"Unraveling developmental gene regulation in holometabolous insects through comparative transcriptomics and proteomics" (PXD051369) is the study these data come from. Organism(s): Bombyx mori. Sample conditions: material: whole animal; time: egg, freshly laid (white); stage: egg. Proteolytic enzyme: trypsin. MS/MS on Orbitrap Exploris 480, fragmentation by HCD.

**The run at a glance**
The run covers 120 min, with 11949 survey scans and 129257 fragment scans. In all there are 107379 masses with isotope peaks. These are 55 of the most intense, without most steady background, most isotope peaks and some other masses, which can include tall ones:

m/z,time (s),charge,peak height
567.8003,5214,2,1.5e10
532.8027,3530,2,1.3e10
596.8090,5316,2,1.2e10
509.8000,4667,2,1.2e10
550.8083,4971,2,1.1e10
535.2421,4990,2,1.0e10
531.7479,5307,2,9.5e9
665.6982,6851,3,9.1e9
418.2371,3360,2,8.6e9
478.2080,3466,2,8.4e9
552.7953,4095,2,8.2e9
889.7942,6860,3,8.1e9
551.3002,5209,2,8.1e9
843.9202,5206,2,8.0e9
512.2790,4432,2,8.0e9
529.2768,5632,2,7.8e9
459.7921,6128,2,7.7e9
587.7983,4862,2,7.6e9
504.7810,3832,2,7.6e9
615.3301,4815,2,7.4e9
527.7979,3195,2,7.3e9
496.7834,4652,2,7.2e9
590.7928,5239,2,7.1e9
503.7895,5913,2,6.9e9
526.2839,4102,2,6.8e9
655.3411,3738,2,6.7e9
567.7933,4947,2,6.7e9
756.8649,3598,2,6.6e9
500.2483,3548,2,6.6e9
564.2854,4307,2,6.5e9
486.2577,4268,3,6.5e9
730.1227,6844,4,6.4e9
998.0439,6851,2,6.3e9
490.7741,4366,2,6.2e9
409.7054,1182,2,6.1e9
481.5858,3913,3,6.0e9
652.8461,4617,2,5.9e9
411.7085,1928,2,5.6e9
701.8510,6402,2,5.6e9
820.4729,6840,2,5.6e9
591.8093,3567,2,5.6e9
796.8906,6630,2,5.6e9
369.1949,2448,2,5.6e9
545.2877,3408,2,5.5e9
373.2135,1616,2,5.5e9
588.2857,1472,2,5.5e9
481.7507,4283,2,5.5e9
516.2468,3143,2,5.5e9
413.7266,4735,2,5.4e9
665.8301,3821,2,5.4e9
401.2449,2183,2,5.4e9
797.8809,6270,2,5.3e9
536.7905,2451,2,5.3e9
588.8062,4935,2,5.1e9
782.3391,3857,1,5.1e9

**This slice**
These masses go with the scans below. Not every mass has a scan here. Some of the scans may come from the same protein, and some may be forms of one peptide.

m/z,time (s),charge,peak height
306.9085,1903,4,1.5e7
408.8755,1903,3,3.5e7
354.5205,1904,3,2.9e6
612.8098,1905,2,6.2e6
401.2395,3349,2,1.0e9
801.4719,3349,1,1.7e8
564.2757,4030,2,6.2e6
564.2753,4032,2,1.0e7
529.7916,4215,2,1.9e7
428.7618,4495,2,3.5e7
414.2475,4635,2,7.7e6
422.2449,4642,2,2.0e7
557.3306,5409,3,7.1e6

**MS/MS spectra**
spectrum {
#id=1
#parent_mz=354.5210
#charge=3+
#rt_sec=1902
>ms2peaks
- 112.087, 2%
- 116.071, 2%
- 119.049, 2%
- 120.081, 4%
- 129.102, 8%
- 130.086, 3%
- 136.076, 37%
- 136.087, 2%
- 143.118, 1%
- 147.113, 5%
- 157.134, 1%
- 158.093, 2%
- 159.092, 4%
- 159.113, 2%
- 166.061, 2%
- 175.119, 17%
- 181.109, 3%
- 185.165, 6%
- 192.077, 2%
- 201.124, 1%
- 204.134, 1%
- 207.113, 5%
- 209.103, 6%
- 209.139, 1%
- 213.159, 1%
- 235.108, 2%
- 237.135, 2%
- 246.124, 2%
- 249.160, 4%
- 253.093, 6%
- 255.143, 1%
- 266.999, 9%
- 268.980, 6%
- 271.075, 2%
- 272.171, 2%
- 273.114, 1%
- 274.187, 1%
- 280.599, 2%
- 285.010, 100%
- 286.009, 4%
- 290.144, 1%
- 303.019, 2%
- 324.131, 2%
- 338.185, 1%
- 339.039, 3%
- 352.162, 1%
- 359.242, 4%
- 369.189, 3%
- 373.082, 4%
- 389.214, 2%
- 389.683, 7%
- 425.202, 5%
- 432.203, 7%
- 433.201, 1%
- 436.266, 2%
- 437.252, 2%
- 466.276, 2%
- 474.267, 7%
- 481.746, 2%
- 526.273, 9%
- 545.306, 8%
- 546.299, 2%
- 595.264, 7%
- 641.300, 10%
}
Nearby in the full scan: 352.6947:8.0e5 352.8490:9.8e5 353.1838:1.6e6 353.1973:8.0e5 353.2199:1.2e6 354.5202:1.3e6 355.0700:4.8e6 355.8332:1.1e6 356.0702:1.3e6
Likeliest peptide: VLAHDHVDR
Probability correct: 0.99
Other possibilities: none close
Source protein: Apolipophorin protein (I, G1UIS8)
Matched peaks:
ion	m/z
y1	175.119
y2	290.144
y3	389.214
y4	526.273
y5	641.300
y6++	389.683
y7++	425.202
y8++	481.746
b2	213.159
y1-NH3	158.093
a2	185.165
immonium R-NH3	112.087

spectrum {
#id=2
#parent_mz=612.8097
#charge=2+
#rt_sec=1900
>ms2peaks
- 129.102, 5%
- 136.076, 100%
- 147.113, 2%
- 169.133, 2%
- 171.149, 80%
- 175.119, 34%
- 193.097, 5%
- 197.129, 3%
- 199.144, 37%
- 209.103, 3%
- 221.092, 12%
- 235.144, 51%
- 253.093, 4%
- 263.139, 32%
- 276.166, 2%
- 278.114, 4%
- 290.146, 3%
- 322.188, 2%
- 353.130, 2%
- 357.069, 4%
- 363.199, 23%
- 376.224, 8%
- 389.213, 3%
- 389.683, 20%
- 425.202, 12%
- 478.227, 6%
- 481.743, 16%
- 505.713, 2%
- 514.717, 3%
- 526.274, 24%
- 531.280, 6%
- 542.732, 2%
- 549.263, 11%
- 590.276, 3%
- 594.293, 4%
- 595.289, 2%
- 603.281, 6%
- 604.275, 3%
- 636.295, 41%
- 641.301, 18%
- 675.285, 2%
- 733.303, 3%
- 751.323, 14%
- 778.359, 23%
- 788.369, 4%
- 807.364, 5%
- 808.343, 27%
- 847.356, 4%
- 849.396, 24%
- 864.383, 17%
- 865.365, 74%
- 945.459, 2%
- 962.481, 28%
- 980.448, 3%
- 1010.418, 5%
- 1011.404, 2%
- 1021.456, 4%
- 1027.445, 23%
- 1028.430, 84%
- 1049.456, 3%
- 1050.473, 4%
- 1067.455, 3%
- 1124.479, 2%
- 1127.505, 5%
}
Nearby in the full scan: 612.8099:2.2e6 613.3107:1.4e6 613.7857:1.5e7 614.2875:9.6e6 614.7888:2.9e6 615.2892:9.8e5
Against scan 1, the neutral mass is about 163.06 Da heavier. The two peak together, so the shorter may have broken off the longer in the ion source. The peaks in common include that scan's y1, y2, y3, y4, y5, y6++, y7++ and y8++. Shifted by that mass: that scan's b2 to 376.224 (b3 here).
Likeliest peptide: YVLAHDHVDR
Probability correct: 0.99
Other possibilities: none close
Source protein: Apolipophorin protein (I, G1UIS8)
Matched peaks:
ion	m/z
y1	175.119
y2	290.146
y3	389.213
y4	526.274
y5	641.301
y6	778.359
y6++	389.683
y7	849.396
y7++	425.202
y8	962.481
y8++	481.743
y9++	531.280
b2	263.139
b3	376.224
y8-NH3	945.459
a2	235.144
int. AH	209.103
int. HD	253.093
int. LAH	322.188
immonium Y	136.076
Another precursor seems to contribute: VVYGGNSADSTR/2 at m/z 613.30, with b2 199.144, y2 276.166, y3 363.199, y4 478.227, y5 549.263, y6 636.295, y8 807.364, y9 864.383, y10 1027.445

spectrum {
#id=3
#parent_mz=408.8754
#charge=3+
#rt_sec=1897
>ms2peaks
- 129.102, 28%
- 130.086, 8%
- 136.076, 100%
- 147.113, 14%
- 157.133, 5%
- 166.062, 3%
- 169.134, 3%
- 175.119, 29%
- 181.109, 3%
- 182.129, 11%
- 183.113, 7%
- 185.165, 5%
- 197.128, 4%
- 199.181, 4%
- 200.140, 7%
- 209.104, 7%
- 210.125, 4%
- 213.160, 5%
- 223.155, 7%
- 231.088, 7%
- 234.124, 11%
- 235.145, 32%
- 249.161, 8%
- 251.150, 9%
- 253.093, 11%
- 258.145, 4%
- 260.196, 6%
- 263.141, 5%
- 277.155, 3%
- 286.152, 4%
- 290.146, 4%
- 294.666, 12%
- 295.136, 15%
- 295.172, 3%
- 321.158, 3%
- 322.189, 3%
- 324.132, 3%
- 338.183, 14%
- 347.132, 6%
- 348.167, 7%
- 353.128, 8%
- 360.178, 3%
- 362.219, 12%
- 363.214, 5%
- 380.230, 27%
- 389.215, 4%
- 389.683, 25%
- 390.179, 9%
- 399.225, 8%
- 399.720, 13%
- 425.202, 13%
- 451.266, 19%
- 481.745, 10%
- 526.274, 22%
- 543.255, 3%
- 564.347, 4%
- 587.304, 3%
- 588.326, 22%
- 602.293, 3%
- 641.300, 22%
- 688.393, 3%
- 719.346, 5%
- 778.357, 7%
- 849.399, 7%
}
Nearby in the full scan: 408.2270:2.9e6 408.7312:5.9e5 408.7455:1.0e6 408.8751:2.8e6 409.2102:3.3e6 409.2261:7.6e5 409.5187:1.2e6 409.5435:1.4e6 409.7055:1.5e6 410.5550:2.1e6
Same neutral mass as scan 2, in a different charge state and at about the same time. Shared peaks include that scan's y3, y4, y5, y6, y6++, y7, y7++ and y8++.
Likeliest peptide: YVLAHDHVDR
Probability correct: 0.99
Other possibilities: none close
Source protein: Apolipophorin protein (I, G1UIS8)
Matched peaks:
ion	m/z
y1	175.119
y2	290.146
y3	389.215
y4	526.274
y5	641.300
y5++	321.158
y6	778.357
y6++	389.683
y7	849.399
y7++	425.202
y8++	481.745
b2	263.141
a2	235.145
int. AH-CO	181.109
int. VL-CO	185.165
int. AH	209.104
int. VL	213.160
int. HD	253.093
int. LAH	322.189
int. AHD	324.132
immonium Y	136.076

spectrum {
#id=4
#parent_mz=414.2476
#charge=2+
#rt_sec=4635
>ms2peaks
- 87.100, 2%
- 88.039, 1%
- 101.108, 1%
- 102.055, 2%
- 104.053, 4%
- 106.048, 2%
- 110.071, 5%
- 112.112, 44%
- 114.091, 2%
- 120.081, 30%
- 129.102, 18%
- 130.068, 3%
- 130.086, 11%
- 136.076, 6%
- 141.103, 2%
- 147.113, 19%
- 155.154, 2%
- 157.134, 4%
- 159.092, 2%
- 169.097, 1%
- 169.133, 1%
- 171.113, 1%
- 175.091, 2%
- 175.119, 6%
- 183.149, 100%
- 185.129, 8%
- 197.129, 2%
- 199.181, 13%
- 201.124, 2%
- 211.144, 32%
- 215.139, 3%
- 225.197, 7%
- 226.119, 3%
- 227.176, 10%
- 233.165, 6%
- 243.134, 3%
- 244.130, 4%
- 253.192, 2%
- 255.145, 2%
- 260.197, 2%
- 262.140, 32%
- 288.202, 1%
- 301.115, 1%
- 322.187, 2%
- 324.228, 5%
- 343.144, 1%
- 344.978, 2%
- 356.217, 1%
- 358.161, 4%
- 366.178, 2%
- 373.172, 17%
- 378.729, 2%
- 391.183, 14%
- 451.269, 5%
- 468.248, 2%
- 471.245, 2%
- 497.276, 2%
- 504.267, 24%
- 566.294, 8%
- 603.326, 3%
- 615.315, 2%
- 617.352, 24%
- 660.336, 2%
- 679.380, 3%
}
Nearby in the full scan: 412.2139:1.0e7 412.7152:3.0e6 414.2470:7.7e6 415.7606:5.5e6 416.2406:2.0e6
Likeliest peptide: [+26.0157]-ALILEDK
Probability correct: 0.85
Other possibilities: none close
Source protein: Apolipophorin protein (I, G1UIS8)
Matched peaks:
ion	m/z
y1	147.113
y2	262.140
y3	391.183
y4	504.267
y5	617.352
b2	211.144
b3	324.228
y1-H2O	129.102
y1-NH3	130.086
y2-H2O	244.130
y3-H2O	373.172
a2	183.149
int. LI-CO	199.181
int. LE-CO	215.139
int. LI	227.176
int. LE	243.134
int. ILE	356.217
int. LED	358.161
int. ILED	471.245
immonium D	88.039
immonium K	101.108
immonium E	102.055

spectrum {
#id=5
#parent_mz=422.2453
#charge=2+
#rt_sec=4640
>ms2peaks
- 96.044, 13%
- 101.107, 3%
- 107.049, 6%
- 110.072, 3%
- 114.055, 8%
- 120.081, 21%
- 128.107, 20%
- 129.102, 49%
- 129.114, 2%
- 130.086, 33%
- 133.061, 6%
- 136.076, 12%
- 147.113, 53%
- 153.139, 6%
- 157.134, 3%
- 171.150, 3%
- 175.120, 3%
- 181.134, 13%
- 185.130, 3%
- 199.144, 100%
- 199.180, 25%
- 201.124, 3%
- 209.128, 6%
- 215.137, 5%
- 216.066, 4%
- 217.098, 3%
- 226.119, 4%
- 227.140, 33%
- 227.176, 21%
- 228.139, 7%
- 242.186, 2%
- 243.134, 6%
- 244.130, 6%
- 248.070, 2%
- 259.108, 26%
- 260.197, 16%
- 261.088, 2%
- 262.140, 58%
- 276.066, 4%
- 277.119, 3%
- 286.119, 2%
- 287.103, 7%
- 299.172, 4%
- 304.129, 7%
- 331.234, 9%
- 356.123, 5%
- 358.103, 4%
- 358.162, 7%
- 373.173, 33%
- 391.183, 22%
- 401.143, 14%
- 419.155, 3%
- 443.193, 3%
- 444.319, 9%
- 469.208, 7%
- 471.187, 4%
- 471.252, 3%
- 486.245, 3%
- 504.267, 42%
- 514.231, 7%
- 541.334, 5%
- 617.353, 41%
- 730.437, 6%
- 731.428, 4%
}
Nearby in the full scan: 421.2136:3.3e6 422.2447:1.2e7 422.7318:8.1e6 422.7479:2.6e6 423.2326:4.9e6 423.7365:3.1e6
Compared with scan 4, this peptide measures about 16.00 Da heavier. The peaks in common include scan 4's y1, y2, y3, y4 and y5. Moved by the same mass: that scan's b2 to 227.140.
Likeliest peptide: [+42.0106]-ALILEDK
Probability correct: 0.90
Other possibilities: none close
Source protein: Apolipophorin protein (I, G1UIS8)
Matched peaks:
ion	m/z
y1	147.113
y2	262.140
y3	391.183
y4	504.267
y5	617.353
y6	730.437
b1	114.055
b2	227.140
y1-H2O	129.102
y1-NH3	130.086
y2-H2O	244.130
y3-H2O	373.173
b2-H2O	209.128
a2	199.144
int. LI-CO	199.180
int. LE-CO	215.137
int. LI	227.176
int. LE	243.134
int. LED	358.162
immonium K	101.107

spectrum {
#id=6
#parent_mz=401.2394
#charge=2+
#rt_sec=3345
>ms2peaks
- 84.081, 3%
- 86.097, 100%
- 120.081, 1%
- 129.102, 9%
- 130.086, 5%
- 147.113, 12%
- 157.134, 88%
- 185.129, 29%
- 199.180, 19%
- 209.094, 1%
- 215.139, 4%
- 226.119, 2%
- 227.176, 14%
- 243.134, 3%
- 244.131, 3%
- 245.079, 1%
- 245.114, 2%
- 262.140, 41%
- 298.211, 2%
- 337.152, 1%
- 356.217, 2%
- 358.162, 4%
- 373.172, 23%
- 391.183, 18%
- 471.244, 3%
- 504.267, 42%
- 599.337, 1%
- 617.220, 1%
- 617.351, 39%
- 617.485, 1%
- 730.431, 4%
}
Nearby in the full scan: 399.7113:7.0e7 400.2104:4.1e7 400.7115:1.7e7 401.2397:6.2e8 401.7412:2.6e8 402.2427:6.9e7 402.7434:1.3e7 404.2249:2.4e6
Compared with scan 4, the neutral mass is about 26.02 Da lighter. Recurring here: that scan's y1, y2, y3, y4 and y5. Moved by the same mass: scan 4's b2 to 185.129, b3 to 298.211.
Likeliest peptide: ALILEDK
Probability correct: 0.99
Other possibilities: none close
Source protein: Apolipophorin protein (I, G1UIS8)
Matched peaks:
ion	m/z
y1	147.113
y2	262.140
y3	391.183
y4	504.267
y5	617.351
y6	730.431
b2	185.129
b3	298.211
y1-H2O	129.102
y1-NH3	130.086
y2-H2O	244.131
y2-NH3	245.114
y3-H2O	373.172
y5-H2O	599.337
a2	157.134
int. LI-CO	199.180
int. LE-CO	215.139
int. LI	227.176
int. LE	243.134
int. ED	245.079
int. ILE	356.217
int. LED	358.162
int. ILED	471.244
immonium K-NH3	84.081
immonium L/I	86.097

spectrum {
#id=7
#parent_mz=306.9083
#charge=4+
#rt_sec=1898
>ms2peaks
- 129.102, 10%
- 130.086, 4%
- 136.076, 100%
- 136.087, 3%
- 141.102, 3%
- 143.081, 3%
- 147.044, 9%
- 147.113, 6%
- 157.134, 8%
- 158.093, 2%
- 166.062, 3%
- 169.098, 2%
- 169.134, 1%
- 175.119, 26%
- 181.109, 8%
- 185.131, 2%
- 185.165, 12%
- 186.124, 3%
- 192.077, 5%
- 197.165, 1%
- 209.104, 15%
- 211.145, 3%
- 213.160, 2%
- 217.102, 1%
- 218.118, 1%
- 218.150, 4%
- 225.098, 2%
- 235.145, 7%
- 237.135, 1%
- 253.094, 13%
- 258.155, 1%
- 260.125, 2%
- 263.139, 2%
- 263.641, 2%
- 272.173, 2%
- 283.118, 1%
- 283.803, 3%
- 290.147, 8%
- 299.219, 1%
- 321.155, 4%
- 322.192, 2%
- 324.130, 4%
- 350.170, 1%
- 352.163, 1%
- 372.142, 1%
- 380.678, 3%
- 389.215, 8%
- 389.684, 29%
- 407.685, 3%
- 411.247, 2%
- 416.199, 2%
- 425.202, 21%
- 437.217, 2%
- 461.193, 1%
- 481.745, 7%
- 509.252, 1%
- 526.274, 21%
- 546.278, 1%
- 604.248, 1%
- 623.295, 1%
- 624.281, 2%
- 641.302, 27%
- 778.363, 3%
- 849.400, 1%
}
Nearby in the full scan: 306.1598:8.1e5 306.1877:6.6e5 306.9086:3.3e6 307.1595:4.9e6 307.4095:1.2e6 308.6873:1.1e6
The same neutral mass as scan 3, at another charge and at about the same time. Shared peaks include scan 3's y4, y5, y5++, y6, y6++, y7, y7++ and y8++.
Likeliest peptide: YVLAHDHVDR
Probability correct: 0.99
Other possibilities: none close
Source protein: Apolipophorin protein (I, G1UIS8)
Matched peaks:
ion	m/z
y1	175.119
y2	290.147
y3	389.215
y4	526.274
y4++	263.641
y5	641.302
y5++	321.155
y6	778.363
y6++	389.684
y6+++	260.125
y7	849.400
y7++	425.202
y7+++	283.803
y8++	481.745
b2	263.139
y1-NH3	158.093
y4-NH3	509.252
y5-H2O	623.295
y5-NH3	624.281
y6-H2O++	380.678
y7-H2O++	416.199
a2	235.145
int. LA-CO	157.134
int. AH-CO	181.109
int. LA	185.131
int. VL-CO	185.165
int. AH	209.104
int. VL	213.160
int. HD-CO	225.098
int. HV	237.135
int. HD	253.094
int. AHD	324.130
int. DHV	352.163
int. LAHD	437.217
int. AHDH	461.193
immonium Y	136.076

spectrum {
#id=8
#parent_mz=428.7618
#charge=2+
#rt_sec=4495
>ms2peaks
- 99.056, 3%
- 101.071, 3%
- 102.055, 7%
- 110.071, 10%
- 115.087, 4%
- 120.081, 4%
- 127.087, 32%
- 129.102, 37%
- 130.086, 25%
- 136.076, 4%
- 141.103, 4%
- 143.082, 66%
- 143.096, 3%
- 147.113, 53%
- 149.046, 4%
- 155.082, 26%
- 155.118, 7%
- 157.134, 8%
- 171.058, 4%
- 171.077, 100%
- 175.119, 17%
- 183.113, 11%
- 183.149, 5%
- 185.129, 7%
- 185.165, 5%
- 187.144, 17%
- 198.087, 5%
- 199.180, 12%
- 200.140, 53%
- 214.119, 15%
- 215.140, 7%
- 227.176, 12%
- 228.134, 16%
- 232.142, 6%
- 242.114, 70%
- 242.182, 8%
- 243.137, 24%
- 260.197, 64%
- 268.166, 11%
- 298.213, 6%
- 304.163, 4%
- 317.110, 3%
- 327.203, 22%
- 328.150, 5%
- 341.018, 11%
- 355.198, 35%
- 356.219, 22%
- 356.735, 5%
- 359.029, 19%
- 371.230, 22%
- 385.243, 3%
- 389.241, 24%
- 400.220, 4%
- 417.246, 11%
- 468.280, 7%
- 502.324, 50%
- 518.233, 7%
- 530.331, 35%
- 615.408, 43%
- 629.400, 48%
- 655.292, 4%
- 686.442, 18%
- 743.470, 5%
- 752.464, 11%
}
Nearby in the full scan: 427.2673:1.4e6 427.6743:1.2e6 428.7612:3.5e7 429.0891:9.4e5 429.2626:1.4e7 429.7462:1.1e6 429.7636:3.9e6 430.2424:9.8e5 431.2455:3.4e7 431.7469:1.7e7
Likeliest peptide: [+26.0157]-SGAIIELK
Probability correct: 0.85
Other possibilities: none close
Source protein: Apolipophorin protein (I, G1UIS8)
Matched peaks:
ion	m/z
y1	147.113
y2	260.197
y3	389.241
y4	502.324
y5	615.408
y6	686.442
y7	743.470
b2	171.077
b3	242.114
b4	355.198
b5	468.280
y1-H2O	129.102
y1-NH3	130.086
y3-H2O	371.230
a2	143.082
a3	214.119
a4	327.203
int. AI-CO	157.134
int. AI	185.129
int. II-CO	199.180
int. II	227.176
int. AII	298.213
int. IIE	356.219
immonium E	102.055

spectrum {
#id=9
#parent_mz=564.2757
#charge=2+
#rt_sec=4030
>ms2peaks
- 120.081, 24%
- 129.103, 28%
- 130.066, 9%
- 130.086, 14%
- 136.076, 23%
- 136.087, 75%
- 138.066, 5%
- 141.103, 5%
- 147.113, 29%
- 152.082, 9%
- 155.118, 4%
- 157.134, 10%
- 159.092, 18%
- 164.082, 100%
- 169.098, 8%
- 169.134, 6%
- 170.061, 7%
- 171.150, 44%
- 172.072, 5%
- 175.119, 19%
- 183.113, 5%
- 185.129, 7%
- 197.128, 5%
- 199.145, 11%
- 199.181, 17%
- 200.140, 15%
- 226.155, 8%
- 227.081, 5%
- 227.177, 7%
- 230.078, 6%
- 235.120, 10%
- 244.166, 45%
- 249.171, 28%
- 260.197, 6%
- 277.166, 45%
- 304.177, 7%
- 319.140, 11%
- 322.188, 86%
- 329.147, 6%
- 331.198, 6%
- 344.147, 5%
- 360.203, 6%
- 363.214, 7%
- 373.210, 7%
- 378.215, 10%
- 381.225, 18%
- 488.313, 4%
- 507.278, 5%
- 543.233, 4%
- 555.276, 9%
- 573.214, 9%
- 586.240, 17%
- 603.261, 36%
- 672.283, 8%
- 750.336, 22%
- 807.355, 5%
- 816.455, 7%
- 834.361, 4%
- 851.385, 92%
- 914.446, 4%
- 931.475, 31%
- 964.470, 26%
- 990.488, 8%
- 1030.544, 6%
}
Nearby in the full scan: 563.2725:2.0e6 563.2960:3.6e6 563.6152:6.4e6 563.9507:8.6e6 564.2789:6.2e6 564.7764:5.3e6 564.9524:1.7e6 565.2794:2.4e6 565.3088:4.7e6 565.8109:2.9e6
Likeliest peptide: [+26.0157]-HLTFPGNC[+57.0215]R
Probability correct: 0.85
Other possibilities: none close
Source protein: Apolipophorin protein (I, G1UIS8)
Matched peaks:
ion	m/z
y1	175.119
y6	750.336
y7	851.385
y8	964.470
b1	164.082
b2	277.166
b3	378.215
y5-NH3	586.240
y7-NH3	834.361
b3-H2O	360.203
b4-H2O	507.278
a1	136.087
a2	249.171
int. GN	172.072
immonium F	120.081

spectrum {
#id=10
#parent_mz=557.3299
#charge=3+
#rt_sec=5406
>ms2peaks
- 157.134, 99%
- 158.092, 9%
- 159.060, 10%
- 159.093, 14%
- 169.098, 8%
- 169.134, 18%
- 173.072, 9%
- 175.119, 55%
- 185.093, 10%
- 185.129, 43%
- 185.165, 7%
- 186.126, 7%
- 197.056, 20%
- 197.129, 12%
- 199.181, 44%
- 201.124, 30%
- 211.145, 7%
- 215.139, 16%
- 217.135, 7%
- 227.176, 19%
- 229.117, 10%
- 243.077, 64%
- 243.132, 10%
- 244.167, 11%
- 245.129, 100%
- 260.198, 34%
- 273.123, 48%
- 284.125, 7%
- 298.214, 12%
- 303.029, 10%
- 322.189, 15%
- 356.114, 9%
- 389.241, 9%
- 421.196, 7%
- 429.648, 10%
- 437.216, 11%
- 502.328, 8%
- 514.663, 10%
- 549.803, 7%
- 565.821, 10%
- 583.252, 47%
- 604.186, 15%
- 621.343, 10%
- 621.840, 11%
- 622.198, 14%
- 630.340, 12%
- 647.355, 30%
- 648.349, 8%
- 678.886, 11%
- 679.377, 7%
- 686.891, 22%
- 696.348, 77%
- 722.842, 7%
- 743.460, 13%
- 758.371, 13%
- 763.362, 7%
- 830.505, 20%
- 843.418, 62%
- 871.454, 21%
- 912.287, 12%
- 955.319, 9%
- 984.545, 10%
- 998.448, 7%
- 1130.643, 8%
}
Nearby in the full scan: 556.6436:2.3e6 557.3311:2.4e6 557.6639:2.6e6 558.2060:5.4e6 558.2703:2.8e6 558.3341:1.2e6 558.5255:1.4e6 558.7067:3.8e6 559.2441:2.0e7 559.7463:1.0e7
Against scan 6, this peptide measures about 868.50 Da heavier. Shared peaks include that scan's b2 and b3. Moved by the same mass: scan 6's y2 to 1130.643 (y10 here).
Likeliest peptide: ALILEDK[+57.0215]SGAIIELK
Probability correct: 0.65
Other possibilities: ALILED[+57.0215]KSGAIIELK [0.05]
The peaks do not settle the modification site.
Source protein: Apolipophorin protein (I, G1UIS8), if the peptide is right
Matched peaks (top candidate):
ion	m/z
y2	260.198
y3	389.241
y4	502.328
y7	743.460
y8	830.505
y10	1130.643
y10++	565.821
y11++	630.340
y12++	686.891
b2	185.129
b3	298.214
b9	984.545
y11-H2O++	621.343
y11-NH3++	621.840
a2	157.134

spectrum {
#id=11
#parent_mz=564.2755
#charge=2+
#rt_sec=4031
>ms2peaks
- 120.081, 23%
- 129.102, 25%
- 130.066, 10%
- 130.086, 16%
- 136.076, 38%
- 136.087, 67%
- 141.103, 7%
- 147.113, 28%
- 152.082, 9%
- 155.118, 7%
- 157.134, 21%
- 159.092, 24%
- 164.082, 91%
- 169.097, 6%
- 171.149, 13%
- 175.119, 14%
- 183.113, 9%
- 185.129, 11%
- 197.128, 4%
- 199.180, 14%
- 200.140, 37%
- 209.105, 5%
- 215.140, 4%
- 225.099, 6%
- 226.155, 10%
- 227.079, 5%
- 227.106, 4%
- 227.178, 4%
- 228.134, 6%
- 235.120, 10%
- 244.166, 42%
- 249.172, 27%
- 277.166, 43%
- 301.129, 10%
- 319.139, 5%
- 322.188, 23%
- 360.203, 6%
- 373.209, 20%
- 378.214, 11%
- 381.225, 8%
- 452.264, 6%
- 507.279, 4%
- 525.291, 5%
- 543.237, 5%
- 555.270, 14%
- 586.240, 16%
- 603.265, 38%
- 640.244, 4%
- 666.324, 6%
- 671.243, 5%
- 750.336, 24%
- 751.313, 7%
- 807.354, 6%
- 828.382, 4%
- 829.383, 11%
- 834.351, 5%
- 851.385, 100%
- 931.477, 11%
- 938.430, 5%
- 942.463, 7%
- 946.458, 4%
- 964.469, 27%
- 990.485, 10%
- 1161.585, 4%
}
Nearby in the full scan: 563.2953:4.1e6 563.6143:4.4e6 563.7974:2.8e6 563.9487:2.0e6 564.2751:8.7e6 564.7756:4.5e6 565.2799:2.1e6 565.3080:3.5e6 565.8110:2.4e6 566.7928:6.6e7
Same precursor as scan 9 and at about the same time. Recurring here: that scan's b1, b2, b3, y1, y6, y7 and y8.
Likeliest peptide: [+26.0157]-HLTFPGNC[+57.0215]R
Probability correct: 0.85
Other possibilities: none close
Source protein: Apolipophorin protein (I, G1UIS8)
Matched peaks:
ion	m/z
y1	175.119
y5	603.265
y6	750.336
y7	851.385
y8	964.469
b1	164.082
b2	277.166
b3	378.214
y5-NH3	586.240
y7-NH3	834.351
y8-H2O	946.458
b3-H2O	360.203
a1	136.087
a2	249.172
p-H2O++	555.270
int. LT-H2O	197.128
int. LT	215.140
immonium F	120.081

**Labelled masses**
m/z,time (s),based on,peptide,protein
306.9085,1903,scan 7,YVLAHDHVDR,I
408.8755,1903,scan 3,YVLAHDHVDR,I
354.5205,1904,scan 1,VLAHDHVDR,I
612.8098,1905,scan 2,YVLAHDHVDR,I
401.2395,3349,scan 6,ALILEDK,I
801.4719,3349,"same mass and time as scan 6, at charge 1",ALILEDK,I
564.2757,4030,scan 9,[+26.0157]-HLTFPGNC[+57.0215]R,I
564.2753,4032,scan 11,[+26.0157]-HLTFPGNC[+57.0215]R,I
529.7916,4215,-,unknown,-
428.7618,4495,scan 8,[+26.0157]-SGAIIELK,I
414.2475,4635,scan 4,[+26.0157]-ALILEDK,I
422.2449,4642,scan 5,[+42.0106]-ALILEDK,I
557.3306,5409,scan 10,ALILEDK[+57.0215]SGAIIELK (uncertain),"I, if the peptide is right"

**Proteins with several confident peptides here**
- Scans 1, 2, 3, 4, 5, 6, 7, 8, 9 and 11: 5 peptides of Apolipophorin protein (I, G1UIS8). These scans cover residues 2761-2779 and 2794-2808 of its 3317 residues. Scan 10 may belong here too.